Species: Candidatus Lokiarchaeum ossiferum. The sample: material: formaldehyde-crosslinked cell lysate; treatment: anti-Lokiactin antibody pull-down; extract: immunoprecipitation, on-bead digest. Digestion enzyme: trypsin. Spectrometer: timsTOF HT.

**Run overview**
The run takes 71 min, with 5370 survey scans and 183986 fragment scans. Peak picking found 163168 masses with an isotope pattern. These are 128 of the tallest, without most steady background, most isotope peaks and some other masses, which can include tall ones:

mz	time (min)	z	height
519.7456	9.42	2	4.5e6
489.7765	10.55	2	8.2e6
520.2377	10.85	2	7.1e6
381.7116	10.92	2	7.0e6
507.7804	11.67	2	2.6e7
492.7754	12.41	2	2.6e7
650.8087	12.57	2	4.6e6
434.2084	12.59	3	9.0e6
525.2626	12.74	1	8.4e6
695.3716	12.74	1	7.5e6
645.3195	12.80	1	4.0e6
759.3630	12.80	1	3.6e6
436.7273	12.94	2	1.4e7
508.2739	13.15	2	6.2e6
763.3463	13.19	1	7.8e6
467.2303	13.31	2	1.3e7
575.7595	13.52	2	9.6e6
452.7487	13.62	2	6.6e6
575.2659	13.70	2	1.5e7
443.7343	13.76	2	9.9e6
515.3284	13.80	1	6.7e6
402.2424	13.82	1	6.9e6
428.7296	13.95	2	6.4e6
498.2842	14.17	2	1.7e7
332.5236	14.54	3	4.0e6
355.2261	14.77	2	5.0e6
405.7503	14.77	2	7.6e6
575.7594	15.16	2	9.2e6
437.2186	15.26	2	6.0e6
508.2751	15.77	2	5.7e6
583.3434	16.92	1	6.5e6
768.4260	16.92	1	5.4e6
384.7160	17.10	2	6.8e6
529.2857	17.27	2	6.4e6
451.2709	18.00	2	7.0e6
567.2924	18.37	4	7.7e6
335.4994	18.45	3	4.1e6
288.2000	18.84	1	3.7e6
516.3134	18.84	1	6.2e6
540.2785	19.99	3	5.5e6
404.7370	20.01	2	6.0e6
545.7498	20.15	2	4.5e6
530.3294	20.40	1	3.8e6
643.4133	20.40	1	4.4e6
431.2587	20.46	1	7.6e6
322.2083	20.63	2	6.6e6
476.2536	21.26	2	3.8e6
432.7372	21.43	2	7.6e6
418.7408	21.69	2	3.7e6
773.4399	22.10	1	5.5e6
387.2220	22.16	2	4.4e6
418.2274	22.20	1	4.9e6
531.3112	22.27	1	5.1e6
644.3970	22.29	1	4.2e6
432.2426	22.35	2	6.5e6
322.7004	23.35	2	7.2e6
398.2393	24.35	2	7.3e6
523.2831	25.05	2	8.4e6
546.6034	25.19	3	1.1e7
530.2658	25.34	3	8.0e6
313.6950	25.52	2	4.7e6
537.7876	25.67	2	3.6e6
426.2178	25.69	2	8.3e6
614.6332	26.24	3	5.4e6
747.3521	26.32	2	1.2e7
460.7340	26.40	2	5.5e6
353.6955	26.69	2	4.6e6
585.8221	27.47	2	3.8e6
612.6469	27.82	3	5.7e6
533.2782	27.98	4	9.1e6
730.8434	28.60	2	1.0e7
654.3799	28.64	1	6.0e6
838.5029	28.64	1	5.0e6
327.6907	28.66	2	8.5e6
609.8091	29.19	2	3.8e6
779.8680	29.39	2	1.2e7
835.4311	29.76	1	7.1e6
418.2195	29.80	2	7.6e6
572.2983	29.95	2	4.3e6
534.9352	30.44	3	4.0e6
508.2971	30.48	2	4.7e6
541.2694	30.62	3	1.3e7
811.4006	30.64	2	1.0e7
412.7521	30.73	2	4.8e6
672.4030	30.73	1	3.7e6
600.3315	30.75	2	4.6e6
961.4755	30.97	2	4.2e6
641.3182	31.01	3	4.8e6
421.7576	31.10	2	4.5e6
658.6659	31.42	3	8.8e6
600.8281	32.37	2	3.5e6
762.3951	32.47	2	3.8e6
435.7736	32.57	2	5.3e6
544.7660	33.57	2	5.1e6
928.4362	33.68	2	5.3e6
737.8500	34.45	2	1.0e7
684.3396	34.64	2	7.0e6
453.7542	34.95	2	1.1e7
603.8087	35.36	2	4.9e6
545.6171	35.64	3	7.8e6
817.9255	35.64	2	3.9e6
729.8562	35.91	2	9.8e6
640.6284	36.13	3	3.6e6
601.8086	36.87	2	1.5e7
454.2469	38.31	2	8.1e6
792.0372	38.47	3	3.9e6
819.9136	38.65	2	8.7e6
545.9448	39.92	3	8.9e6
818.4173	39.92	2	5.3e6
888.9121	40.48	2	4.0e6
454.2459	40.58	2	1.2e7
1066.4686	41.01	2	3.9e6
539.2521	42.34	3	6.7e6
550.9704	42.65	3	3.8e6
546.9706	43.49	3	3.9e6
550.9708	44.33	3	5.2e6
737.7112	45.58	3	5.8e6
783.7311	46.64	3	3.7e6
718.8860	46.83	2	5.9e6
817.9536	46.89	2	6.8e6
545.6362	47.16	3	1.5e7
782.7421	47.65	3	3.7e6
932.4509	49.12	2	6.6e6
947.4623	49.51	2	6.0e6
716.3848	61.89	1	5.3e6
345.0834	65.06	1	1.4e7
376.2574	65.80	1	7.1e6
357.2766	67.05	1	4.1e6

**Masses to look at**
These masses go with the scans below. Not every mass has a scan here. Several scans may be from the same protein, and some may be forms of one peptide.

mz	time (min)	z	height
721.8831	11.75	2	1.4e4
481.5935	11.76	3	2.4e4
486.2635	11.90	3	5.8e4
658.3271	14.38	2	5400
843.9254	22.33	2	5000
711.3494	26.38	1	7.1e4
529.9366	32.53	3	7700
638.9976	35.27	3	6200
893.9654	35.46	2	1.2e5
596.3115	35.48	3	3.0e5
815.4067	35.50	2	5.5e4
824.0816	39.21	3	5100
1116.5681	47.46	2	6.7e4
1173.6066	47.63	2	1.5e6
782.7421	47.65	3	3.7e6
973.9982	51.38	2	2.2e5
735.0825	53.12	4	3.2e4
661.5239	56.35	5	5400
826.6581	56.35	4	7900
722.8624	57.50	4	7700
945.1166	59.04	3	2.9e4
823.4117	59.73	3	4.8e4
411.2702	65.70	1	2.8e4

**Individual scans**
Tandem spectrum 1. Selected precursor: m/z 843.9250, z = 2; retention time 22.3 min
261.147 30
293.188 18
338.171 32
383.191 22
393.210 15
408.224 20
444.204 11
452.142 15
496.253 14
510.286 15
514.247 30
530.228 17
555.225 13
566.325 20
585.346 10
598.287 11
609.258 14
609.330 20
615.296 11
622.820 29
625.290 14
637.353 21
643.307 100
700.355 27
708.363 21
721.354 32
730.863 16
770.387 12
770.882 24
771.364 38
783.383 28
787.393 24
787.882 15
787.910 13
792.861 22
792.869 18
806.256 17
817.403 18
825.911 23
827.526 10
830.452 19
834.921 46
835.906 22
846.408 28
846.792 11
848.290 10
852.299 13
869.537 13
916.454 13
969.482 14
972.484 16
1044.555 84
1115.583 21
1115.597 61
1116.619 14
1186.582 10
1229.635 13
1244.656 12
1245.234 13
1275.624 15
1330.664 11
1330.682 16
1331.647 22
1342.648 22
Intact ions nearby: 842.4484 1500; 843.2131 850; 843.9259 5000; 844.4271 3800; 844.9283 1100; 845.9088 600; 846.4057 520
First choice: LNESQAPKADN[-17.0265]KFNK
Match confidence: 0.55
Lower-ranked matches: LNESQAPKADNKFN[-17.0265]K, probability 0.10
The peaks do not settle the modification site.
Fragment ions under the best match: {"643.307": "b6", "1044.555": "y9", "834.921": "parent-H2O²⁺", "721.354": "y13-H2O²⁺", "770.882": "b14²⁺", "787.393": "y14²⁺", "1115.583": "y10", "408.224": "y3", "1330.682": "y12", "625.290": "b6-H2O", "444.204": "b4"}

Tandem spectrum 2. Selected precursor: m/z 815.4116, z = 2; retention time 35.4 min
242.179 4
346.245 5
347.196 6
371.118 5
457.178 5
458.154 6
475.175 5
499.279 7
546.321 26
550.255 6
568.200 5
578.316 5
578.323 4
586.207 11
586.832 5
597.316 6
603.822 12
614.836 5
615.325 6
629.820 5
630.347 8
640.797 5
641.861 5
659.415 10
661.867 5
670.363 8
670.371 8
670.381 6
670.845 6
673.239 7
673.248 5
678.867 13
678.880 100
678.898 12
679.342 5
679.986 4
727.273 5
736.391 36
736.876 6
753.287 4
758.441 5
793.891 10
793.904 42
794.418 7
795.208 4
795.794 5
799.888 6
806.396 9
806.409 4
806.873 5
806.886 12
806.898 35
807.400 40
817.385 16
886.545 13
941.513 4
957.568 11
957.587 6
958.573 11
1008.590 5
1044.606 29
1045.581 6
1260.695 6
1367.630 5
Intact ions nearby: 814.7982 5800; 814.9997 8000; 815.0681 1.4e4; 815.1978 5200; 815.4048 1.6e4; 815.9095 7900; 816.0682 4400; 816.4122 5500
First choice: [+43.0058]-DDPSQSANLLAEAKK
Match confidence: 0.85
Fragment ions: {"678.880": "y13²⁺", "807.400": "parent-NH3²⁺ isotope", "736.391": "y14²⁺", "806.898": "parent-NH3²⁺", "1044.606": "y10", "546.321": "y5", "886.545": "y8", "958.573": "y9 isotope", "586.207": "b5", "957.568": "y9", "659.415": "y6", "806.396": "parent-H2O²⁺", "670.363": "y13-NH3²⁺", "630.347": "y12²⁺", "673.239": "b6", "458.154": "b4", "586.832": "y11²⁺", "371.118": "b3", "346.245": "y3", "568.200": "b5-H2O", "578.323": "y11-NH3²⁺"}

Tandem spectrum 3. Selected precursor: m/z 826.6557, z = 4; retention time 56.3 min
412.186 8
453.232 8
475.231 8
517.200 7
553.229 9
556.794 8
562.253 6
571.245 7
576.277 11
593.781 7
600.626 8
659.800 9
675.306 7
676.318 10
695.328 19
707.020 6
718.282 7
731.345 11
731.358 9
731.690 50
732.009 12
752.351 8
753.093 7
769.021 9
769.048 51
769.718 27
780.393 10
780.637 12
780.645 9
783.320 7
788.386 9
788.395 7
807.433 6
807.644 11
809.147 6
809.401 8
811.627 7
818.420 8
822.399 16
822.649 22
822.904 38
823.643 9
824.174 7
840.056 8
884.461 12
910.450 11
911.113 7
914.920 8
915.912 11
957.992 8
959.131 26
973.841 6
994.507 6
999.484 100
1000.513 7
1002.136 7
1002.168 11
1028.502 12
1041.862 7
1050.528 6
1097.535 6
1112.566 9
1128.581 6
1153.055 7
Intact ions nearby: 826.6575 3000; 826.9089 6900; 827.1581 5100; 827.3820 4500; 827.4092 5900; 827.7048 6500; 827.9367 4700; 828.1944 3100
First choice: ADNKFNKEQQ[+0.9840]NAFYEILHLPNLNEEQR
Match confidence: 0.30
Lower-ranked matches: ADNKFNKEQ[+0.9840]QNAFYEILHLPNLNEEQR, probability 0.25; ADNKFN[+0.9840]KEQQNAFYEILHLPNLNEEQR, probability 0.15; ADNKFNKEQQN[+0.9840]AFYEILHLPNLNEEQR, probability 0.10
The peaks do not settle the modification site.
Fragment ions under the best match: {"999.484": "y8", "769.048": "b19³⁺", "822.904": "parent-NH3⁴⁺ 2nd isotope", "959.131": "y23³⁺", "822.649": "parent-NH3⁴⁺ isotope", "695.328": "b12²⁺", "822.399": "parent-NH3⁴⁺", "884.461": "y14²⁺", "576.277": "b5", "731.358": "b18³⁺", "1112.566": "y9", "788.386": "y6", "659.800": "b11²⁺", "914.920": "b15²⁺", "818.420": "b7", "412.186": "b4-NH3", "556.794": "y9²⁺", "957.992": "y15²⁺", "1153.055": "b19²⁺", "593.781": "b10-H2O²⁺", "675.306": "y5", "1050.528": "y17²⁺"}

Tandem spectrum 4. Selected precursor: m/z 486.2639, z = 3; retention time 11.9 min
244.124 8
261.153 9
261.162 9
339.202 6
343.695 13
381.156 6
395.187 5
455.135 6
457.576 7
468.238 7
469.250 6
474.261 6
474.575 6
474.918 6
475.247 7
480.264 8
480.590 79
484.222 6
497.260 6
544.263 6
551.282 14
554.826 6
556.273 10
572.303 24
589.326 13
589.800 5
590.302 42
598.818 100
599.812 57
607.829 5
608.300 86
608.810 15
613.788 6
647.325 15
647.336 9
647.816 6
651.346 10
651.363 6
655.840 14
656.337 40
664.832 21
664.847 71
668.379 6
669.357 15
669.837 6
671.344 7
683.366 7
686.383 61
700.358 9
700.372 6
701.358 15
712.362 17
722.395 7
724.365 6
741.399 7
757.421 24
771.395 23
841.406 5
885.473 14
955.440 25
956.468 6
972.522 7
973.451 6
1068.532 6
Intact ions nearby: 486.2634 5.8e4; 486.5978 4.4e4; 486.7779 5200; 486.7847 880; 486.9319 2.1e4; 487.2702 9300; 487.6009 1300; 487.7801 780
First choice: no confident match

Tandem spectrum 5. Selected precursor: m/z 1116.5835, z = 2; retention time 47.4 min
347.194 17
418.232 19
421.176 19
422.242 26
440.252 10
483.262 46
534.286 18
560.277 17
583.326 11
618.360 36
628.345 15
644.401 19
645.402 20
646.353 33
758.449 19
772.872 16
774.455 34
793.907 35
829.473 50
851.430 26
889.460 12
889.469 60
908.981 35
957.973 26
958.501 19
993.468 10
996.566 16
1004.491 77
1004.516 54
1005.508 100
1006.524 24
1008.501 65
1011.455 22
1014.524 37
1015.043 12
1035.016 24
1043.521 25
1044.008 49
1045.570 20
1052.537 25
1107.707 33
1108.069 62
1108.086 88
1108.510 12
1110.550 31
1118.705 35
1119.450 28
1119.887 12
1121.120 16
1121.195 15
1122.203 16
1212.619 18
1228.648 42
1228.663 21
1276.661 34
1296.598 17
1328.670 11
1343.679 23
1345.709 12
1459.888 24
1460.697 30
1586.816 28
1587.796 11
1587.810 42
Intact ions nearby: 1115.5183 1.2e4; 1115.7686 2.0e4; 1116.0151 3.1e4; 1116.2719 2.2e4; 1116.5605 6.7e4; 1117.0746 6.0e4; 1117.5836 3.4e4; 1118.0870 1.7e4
First choice: GFIQSLKDDPSQSANLLAEAK
Match confidence: 0.99
Fragment ions: {"1108.069": "parent-NH3²⁺", "889.469": "b8", "1004.516": "b9", "829.473": "y8", "1228.648": "y12", "1587.810": "y15 isotope", "1014.524": "y19²⁺", "618.360": "a6", "793.907": "y15²⁺", "774.455": "b7", "646.353": "b6", "1586.816": "y15", "957.973": "y18²⁺", "851.430": "b16²⁺", "1043.521": "b20²⁺", "1035.016": "b20-NH3²⁺", "1343.679": "y13", "418.232": "y4", "644.401": "y6", "758.449": "y7", "347.194": "y3", "628.345": "b6-H2O"}

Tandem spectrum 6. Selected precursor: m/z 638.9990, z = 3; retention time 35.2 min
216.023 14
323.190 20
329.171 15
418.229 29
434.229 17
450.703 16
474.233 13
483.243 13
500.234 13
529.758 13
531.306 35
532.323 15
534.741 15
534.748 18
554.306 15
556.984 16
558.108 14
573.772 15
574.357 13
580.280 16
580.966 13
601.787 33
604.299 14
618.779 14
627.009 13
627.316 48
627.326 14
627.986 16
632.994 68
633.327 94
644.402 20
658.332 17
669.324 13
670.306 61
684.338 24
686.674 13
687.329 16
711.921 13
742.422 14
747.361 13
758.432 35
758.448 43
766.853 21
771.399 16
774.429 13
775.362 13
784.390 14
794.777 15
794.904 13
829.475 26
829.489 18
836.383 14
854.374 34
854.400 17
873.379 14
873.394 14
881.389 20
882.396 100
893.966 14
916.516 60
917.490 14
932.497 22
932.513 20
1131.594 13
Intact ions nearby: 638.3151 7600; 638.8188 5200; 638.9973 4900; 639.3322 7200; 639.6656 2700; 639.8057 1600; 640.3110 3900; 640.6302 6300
Against scan 5, this peptide measures about 317.18 Da lighter. Shared peaks include that scan's y4, y6, y7 and y8. Shifted by that mass: that scan's b9 to 687.329 (b6 here).
First choice: QSLKDDPSQSANLLAEAK
Match confidence: 0.99
Fragment ions: {"633.327": "parent-NH3³⁺", "632.994": "parent-H2O³⁺", "670.306": "b6-NH3", "916.516": "y9", "758.448": "y7", "531.306": "y5", "418.229": "y4", "829.475": "y8", "684.338": "b13-NH3²⁺", "644.402": "y6", "534.748": "b10-H2O²⁺", "854.400": "b8-NH3", "687.329": "b6", "784.390": "b7", "893.966": "y17²⁺", "669.324": "b6-H2O", "500.234": "b9²⁺", "1131.594": "y11"}

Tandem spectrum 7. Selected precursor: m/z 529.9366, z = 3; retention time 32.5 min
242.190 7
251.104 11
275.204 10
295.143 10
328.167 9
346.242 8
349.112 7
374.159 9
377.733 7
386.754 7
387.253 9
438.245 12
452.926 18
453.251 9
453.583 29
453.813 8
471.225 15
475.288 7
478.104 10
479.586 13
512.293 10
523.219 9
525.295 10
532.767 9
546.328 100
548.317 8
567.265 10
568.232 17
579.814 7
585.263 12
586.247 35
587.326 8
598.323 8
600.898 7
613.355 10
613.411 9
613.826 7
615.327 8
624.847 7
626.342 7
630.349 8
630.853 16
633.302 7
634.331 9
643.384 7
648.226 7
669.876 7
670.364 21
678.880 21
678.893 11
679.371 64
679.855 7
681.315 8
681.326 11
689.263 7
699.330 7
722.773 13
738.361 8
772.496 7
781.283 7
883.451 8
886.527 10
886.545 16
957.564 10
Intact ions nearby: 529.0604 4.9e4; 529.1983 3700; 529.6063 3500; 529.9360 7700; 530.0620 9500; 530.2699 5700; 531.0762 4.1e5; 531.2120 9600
Compared with scan 2, this peptide measures about 42.02 Da lighter. The peaks in common include scan 2's y3, y5, y8 and y9.
First choice: DDPSQ[+0.9840]SANLLAEAKK
Match confidence: 0.70
Lower-ranked matches: DDPSQSANLLAEAKK selected as M+1, probability 0.20
The 1 Da shift has two readings: isotope or deamidation.
Fragment ions under the best match: {"546.328": "y5", "679.371": "y13²⁺", "586.247": "int PSQ[+0.9840]SAN", "670.364": "y13-H2O²⁺", "630.853": "y12²⁺", "886.527": "y8", "957.564": "y9", "275.204": "y2", "453.251": "y13³⁺", "587.326": "y11²⁺", "346.242": "y3", "475.288": "y4", "386.754": "y7²⁺", "772.496": "y7"}

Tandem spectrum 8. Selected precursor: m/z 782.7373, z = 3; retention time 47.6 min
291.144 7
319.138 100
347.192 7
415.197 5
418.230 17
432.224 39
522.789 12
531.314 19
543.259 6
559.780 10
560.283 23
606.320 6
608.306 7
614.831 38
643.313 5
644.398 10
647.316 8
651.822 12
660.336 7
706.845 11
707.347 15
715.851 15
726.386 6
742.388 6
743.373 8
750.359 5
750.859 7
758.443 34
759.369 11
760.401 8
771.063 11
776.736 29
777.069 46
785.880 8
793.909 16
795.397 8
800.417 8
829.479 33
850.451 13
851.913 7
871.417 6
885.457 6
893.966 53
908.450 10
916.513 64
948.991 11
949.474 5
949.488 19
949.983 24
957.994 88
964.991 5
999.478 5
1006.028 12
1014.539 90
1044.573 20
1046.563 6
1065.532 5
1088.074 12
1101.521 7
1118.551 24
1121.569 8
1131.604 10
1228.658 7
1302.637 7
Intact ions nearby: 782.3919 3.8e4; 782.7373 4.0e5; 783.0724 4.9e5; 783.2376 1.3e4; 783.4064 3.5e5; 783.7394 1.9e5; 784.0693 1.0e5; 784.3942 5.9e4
Compared with scan 5, this peptide measures about 114.04 Da heavier. Recurring here: that scan's y4, y6, y7, y8, y12, y15²⁺, y18²⁺ and y19²⁺. Moved by the same mass, divided by the ion's charge: scan 5's b6 to 760.401 (b7 here), b9 to 1118.551 (b10 here), b16²⁺ to 908.450 (b17²⁺ here).
First choice: NGFIQSLKDDPSQSANLLAEAK
Match confidence: 0.99
Fragment ions: {"319.138": "b3", "1014.539": "y19²⁺", "957.994": "y18²⁺", "916.513": "y9", "893.966": "y17²⁺", "777.069": "parent-NH3³⁺", "432.224": "b4", "614.831": "y12²⁺", "758.443": "y7", "829.479": "y8", "776.736": "parent-H2O³⁺", "1118.551": "b10", "949.983": "y18-H2O²⁺ 2nd isotope", "560.283": "b5", "1044.573": "y10", "531.314": "y5", "949.488": "y18-H2O²⁺ isotope", "418.230": "y4", "793.909": "y15²⁺", "715.851": "b13²⁺", "707.347": "b13-H2O²⁺ isotope", "850.451": "y16²⁺", "1006.028": "y19-NH3²⁺", "522.789": "y10²⁺", "1088.074": "y20²⁺", "651.822": "b12²⁺", "759.369": "b14²⁺", "706.845": "b13-H2O²⁺", "948.991": "y18-H2O²⁺", "908.450": "b17²⁺", "559.780": "b10²⁺", "644.398": "y6", "1131.604": "y11", "785.880": "b15-H2O²⁺", "647.316": "b6", "743.373": "b7-NH3", "760.401": "b7", "1228.658": "y12", "291.144": "a3", "750.859": "b14-NH3²⁺", "1302.637": "b12", "851.913": "b16²⁺", "608.306": "b11²⁺", "1101.521": "b10-NH3", "347.192": "y3", "742.388": "b7-H2O", "606.320": "y12-NH3²⁺", "885.457": "y17-NH3²⁺", "543.259": "b5-NH3", "643.313": "b12-NH3²⁺", "949.474": "y18-NH3²⁺", "415.197": "b4-NH3", "964.991": "b18²⁺", "750.359": "b14-H2O²⁺"}

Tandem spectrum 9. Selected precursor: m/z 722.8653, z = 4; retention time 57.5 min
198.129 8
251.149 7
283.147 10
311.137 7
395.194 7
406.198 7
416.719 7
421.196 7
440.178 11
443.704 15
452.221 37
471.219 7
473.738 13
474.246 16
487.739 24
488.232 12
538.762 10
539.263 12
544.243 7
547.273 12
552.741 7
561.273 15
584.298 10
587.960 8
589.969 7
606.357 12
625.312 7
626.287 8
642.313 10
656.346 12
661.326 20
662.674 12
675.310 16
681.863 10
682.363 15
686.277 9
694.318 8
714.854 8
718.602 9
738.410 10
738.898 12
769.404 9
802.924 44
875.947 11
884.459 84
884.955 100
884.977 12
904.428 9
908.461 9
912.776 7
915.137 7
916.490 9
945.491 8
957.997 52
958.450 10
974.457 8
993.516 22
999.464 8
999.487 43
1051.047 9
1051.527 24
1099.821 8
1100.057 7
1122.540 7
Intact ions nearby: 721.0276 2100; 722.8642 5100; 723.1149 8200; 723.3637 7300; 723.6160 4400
First choice: FNK[+14.0157]EQQNAFYEILHLPNLNEEQR
Match confidence: 0.45
Lower-ranked matches: FNKE[+14.0157]QQNAFYEILHLPNLNEEQR, probability 0.40
The peaks do not settle the modification site.
Fragment ions under the best match: {"884.955": "y14²⁺ isotope", "884.459": "y14²⁺", "957.997": "y15²⁺", "802.924": "y13²⁺", "999.487": "y8", "452.221": "b7²⁺", "487.739": "b8²⁺", "993.516": "y16²⁺", "661.326": "b5", "675.310": "y5", "682.363": "y11²⁺ isotope", "561.273": "y4", "443.704": "b7-NH3²⁺", "662.674": "y16³⁺", "875.947": "y14-NH3²⁺", "283.147": "int FY-CO", "681.863": "y11²⁺", "738.410": "y12²⁺", "1051.047": "b17²⁺", "718.602": "parent-NH3⁴⁺", "945.491": "b15²⁺", "974.457": "b8", "251.149": "int LH", "625.312": "y10²⁺", "589.969": "y14³⁺", "395.194": "b6²⁺", "311.137": "int FY", "544.243": "y4-NH3", "471.219": "int NLNE", "406.198": "int YEI"}

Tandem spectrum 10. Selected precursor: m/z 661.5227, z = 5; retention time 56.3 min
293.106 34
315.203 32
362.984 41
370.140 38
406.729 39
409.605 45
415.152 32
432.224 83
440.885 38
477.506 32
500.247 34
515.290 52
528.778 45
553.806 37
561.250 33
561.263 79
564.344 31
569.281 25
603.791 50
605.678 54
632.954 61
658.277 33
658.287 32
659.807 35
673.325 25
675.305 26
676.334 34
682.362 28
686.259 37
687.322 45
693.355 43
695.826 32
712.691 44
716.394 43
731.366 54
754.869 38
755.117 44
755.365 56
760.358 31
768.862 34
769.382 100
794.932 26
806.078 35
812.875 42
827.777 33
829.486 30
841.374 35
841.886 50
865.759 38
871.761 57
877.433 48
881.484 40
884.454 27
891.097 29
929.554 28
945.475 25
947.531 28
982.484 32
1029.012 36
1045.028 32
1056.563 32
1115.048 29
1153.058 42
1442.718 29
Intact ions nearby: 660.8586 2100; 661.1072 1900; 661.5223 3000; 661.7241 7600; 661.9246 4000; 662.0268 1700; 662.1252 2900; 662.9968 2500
First choice: ADNKFNKEQQN[+0.9840]AFYEILHLPNLNEEQR
Match confidence: 0.55
Lower-ranked matches: ADNKFNKEQQ[+0.9840]NAFYEILHLPNLNEEQR, probability 0.15; ADN[+0.9840]KFNKEQQNAFYEILHLPNLNEEQR, probability 0.10; ADNKFN[+0.9840]KEQQNAFYEILHLPNLNEEQR, probability 0.05
The peaks do not settle the modification site.
Fragment ions under the best match: {"432.224": "y3", "561.263": "y4", "731.366": "b18³⁺", "841.886": "b14-NH3²⁺", "1153.058": "b19²⁺", "659.807": "b11²⁺", "841.374": "b14-H2O²⁺", "500.247": "y8²⁺", "768.862": "b13²⁺", "658.277": "y5-NH3", "760.358": "b13-NH3²⁺", "1115.048": "y18²⁺", "884.454": "y14²⁺", "675.305": "y5"}

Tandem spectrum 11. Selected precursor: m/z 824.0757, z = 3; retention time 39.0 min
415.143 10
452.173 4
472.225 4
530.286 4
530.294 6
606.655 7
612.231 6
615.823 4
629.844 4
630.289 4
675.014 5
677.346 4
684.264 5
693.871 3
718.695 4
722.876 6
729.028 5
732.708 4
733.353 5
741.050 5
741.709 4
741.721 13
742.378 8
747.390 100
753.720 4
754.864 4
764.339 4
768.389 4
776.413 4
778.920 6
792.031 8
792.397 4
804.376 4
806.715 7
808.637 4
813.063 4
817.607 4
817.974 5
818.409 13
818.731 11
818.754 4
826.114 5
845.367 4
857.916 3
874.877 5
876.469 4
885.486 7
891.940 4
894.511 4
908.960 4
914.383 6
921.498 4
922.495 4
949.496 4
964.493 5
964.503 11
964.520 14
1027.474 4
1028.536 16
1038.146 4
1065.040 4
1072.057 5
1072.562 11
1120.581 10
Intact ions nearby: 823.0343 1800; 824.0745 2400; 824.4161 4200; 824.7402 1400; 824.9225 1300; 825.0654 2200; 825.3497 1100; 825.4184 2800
First choice: no reliable match

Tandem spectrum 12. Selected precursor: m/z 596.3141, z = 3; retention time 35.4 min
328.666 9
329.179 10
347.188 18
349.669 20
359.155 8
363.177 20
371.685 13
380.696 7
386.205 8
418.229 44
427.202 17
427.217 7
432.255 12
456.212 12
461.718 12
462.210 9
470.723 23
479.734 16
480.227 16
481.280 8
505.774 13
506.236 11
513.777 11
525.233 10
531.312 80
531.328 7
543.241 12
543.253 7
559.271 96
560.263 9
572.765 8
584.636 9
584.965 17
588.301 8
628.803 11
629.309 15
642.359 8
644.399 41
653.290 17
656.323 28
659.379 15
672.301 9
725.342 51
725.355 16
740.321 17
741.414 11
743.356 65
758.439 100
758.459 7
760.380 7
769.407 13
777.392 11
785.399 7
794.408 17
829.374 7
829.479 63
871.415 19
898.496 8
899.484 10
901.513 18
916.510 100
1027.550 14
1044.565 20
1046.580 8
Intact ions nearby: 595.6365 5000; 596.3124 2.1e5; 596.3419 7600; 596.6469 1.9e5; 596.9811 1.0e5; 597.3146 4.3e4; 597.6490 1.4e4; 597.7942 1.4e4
Compared with scan 6, this peptide measures about 128.05 Da lighter. Shared peaks include scan 6's y4, y5, y6, y7, y8 and y9. Shifted by that mass: scan 6's b6 to 559.271 (b5 here), b7 to 656.323 (b6 here).
First choice: SLKDDPSQSANLLAEAK
Match confidence: 0.99
Fragment ions: {"916.510": "y9", "758.439": "y7", "559.271": "b5", "531.312": "y5", "743.356": "b7", "829.479": "y8", "725.342": "b7-H2O", "418.229": "y4", "644.399": "y6", "656.323": "b6", "470.723": "b9-H2O²⁺", "363.177": "b7-H2O²⁺", "1044.565": "y10", "871.415": "b8", "347.188": "y3", "427.202": "b8-H2O²⁺", "629.309": "b12²⁺ isotope", "1027.550": "y10-NH3", "456.212": "int KDDP", "628.803": "b12²⁺", "506.236": "b10-H2O²⁺", "513.777": "y10-H2O²⁺", "741.414": "y7-NH3", "329.179": "y3-H2O", "899.484": "y9-NH3", "328.666": "b6²⁺", "359.155": "int KDD", "386.205": "int SANL", "898.496": "y9-H2O", "427.217": "b4-NH3", "785.399": "b15²⁺"}

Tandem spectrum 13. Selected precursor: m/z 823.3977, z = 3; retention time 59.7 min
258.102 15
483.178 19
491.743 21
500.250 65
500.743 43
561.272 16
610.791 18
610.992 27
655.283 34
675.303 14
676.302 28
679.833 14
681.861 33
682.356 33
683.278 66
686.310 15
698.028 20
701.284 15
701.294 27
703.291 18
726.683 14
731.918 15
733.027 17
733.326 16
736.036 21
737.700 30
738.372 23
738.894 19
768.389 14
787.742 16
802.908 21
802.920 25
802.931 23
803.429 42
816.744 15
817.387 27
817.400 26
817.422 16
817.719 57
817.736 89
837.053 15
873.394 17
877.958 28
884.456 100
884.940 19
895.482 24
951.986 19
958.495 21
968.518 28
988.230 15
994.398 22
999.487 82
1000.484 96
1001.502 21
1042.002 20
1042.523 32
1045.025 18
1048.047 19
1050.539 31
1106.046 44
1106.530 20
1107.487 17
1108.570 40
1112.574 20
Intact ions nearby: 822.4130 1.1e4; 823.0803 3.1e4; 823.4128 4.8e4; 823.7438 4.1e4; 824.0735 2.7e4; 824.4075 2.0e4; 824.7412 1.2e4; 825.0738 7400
First choice: EQQN[-17.0265]AFYEILHLPNLNEEQR
Match confidence: 0.40
Lower-ranked matches: EQQ[-17.0265]NAFYEILHLPNLNEEQR, probability 0.30
The peaks do not settle the modification site.
Fragment ions under the best match: {"884.456": "y14²⁺", "1000.484": "y8 isotope", "999.487": "y8", "683.278": "b6-H2O", "500.250": "y8²⁺", "817.719": "parent-NH3³⁺", "1106.046": "y18²⁺", "803.429": "y13²⁺ isotope", "681.861": "y11²⁺", "737.700": "y18³⁺", "817.400": "parent-H2O³⁺", "802.920": "y13²⁺", "1042.002": "y17²⁺", "1112.574": "y9", "483.178": "b4", "561.272": "y4", "701.284": "b6", "675.303": "y5"}

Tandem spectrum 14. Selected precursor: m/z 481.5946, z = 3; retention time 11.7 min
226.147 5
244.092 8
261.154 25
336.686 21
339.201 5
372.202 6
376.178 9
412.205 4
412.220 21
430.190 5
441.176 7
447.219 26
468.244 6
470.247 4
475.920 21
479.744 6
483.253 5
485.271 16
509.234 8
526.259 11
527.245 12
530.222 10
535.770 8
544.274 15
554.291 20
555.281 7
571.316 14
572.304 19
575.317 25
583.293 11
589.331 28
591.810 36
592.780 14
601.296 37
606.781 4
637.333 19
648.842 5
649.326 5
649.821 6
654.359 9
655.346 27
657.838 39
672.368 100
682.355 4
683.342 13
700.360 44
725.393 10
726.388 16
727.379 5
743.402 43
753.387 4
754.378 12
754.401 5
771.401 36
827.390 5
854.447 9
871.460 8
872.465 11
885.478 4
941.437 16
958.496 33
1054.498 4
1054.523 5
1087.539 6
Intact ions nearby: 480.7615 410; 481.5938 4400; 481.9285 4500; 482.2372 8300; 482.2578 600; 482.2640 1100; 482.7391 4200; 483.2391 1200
First choice: KLNESQAPKADNK
Match confidence: 0.99
Fragment ions: {"672.368": "y6", "700.360": "b6", "743.402": "y7", "657.838": "y12²⁺", "601.296": "y11²⁺", "771.401": "b7", "591.810": "b11²⁺", "958.496": "y9", "655.346": "y6-NH3", "447.219": "y4", "261.154": "y2", "575.317": "y5", "412.220": "int PKAD", "336.686": "y6²⁺", "475.920": "parent-NH3³⁺", "554.291": "b5-H2O", "572.304": "b5", "485.271": "b4", "726.388": "y7-NH3", "544.274": "y10²⁺", "592.780": "y11-NH3²⁺", "683.342": "b6-NH3", "754.378": "b7-NH3", "526.259": "int PKADN", "583.293": "b11-NH3²⁺", "725.393": "y7-H2O", "654.359": "y6-H2O", "854.447": "y8-NH3", "376.178": "y3", "871.460": "y8", "244.092": "int NE", "555.281": "b5-NH3", "479.744": "y9²⁺", "372.202": "y7²⁺", "1087.539": "y10", "468.244": "b4-NH3", "339.201": "b3-NH3", "649.326": "y12-NH3²⁺", "648.842": "b12²⁺", "430.190": "y4-NH3", "753.387": "b7-H2O", "682.355": "b6-H2O"}

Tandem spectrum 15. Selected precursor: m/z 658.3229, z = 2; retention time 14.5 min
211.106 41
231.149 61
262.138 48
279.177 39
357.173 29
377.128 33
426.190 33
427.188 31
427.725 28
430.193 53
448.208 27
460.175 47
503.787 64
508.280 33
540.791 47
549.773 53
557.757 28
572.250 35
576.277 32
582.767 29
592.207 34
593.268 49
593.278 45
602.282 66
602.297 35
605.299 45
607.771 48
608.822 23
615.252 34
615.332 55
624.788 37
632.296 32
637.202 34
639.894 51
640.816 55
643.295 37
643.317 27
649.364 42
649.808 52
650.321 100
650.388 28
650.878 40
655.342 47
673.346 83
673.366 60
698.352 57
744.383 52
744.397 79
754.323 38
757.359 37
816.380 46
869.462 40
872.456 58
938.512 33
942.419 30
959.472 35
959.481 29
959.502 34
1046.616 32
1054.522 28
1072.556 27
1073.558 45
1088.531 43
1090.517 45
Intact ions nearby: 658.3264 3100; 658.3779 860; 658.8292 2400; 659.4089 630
First choice: LNESQAPKADN[+0.9840]K
Match confidence: 0.85
Fragment ions: {"673.346": "y6", "872.456": "y8", "430.193": "y4-H2O", "649.808": "parent-NH3²⁺", "744.383": "y7", "593.268": "y11-NH3²⁺", "262.138": "y2", "655.342": "y6-H2O", "1088.531": "y10", "211.106": "b2-NH3", "643.295": "b6", "426.190": "b4-H2O", "576.277": "b11-H2O²⁺", "427.188": "b4-NH3", "357.173": "b3", "959.481": "y9", "1054.522": "b10", "427.725": "y8-H2O²⁺", "448.208": "y4"}

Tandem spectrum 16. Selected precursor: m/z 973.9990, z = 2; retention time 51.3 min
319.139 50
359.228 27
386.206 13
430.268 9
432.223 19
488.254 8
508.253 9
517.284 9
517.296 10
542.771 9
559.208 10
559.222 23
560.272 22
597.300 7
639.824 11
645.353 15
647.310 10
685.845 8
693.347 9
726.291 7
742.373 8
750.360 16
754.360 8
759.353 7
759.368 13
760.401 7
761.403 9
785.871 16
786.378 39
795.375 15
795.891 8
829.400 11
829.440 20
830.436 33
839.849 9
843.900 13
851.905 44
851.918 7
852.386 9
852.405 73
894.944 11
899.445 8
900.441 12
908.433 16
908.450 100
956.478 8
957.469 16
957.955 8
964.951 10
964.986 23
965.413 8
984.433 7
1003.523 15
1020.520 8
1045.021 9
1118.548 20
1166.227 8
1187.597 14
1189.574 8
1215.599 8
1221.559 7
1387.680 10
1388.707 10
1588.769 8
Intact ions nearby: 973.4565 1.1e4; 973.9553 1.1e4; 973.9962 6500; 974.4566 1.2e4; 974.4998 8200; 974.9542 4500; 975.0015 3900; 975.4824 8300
Against scan 8, the neutral mass is about 399.21 Da lighter. Recurring here: scan 8's b4, b5, b6, b7, b10, b14²⁺, b16²⁺ and b17²⁺. Shifted by that mass: scan 8's y7 to 359.228 (y3 here), y8 to 430.268 (y4 here), y9 to 517.296 (y5 here), y10 to 645.353 (y6 here), y12 to 829.440 (y8 here).
First choice: NGFIQSLKDDPSQSANLL
Match confidence: 0.99
Fragment ions: {"908.450": "b17²⁺", "852.405": "b16²⁺ isotope", "319.139": "b3", "851.905": "b16²⁺", "786.378": "b15-NH3²⁺", "359.228": "y3", "964.986": "parent-H2O²⁺", "560.272": "b5", "829.440": "y8", "1118.548": "b10", "432.223": "b4", "750.360": "b14-H2O²⁺", "785.871": "b15-H2O²⁺", "1003.523": "b9", "645.353": "y6", "1187.597": "y11", "759.368": "b14²⁺", "386.206": "int SANL", "517.296": "y5", "1387.680": "y13", "647.310": "b6", "430.268": "y4", "1588.769": "b15", "1215.599": "b11", "685.845": "y13-NH3²⁺", "899.445": "b17-H2O²⁺", "760.401": "b7"}

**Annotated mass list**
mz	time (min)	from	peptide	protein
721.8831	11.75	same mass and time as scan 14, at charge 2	KLNESQAPKADNK	spa of Staphylococcus aureus, a contaminant
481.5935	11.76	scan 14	KLNESQAPKADNK	spa of Staphylococcus aureus, a contaminant
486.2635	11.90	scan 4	not assigned	-
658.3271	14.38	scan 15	LNESQAPKADN[+0.9840]K	spa of Staphylococcus aureus, a contaminant
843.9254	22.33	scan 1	LNESQAPKADN[-17.0265]KFNK (uncertain)	spa of Staphylococcus aureus, a contaminant, if the peptide is right
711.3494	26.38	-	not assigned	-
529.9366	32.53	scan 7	DDPSQ[+0.9840]SANLLAEAKK (uncertain)	spa of Staphylococcus aureus, a contaminant
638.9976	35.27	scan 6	QSLKDDPSQSANLLAEAK	spa of Staphylococcus aureus, a contaminant
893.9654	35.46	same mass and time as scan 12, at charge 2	SLKDDPSQSANLLAEAK	spa of Staphylococcus aureus, a contaminant
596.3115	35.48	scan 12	SLKDDPSQSANLLAEAK	spa of Staphylococcus aureus, a contaminant
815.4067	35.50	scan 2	[+43.0058]-DDPSQSANLLAEAKK	spa of Staphylococcus aureus, a contaminant
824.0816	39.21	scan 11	not assigned	-
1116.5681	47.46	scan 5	GFIQSLKDDPSQSANLLAEAK	spa of Staphylococcus aureus, a contaminant
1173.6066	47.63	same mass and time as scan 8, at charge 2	NGFIQSLKDDPSQSANLLAEAK	spa of Staphylococcus aureus, a contaminant
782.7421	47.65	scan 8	NGFIQSLKDDPSQSANLLAEAK	spa of Staphylococcus aureus, a contaminant
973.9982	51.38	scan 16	NGFIQSLKDDPSQSANLL	spa of Staphylococcus aureus, a contaminant
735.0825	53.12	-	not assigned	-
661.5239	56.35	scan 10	ADNKFNKEQQN[+0.9840]AFYEILHLPNLNEEQR (site uncertain)	spa of Staphylococcus aureus, a contaminant
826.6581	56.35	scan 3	ADNKFNKEQQ[+0.9840]NAFYEILHLPNLNEEQR (site uncertain)	spa of Staphylococcus aureus, a contaminant
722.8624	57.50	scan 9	FNK[+14.0157]EQQNAFYEILHLPNLNEEQR (site uncertain)	spa of Staphylococcus aureus, a contaminant
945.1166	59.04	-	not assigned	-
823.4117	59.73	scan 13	EQQN[-17.0265]AFYEILHLPNLNEEQR (only a guess)	spa of Staphylococcus aureus, a contaminant, if the peptide is right
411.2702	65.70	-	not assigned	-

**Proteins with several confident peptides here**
- Scans 2, 3, 5, 6, 7, 8, 9, 10, 12, 14, 15 and 16: 10 peptides of Immunoglobulin G-binding protein A (spa, P38507, Staphylococcus aureus), a common contaminant. These scans cover residues 181-238 of its 508 residues. Scans 1 and 13 may belong here too.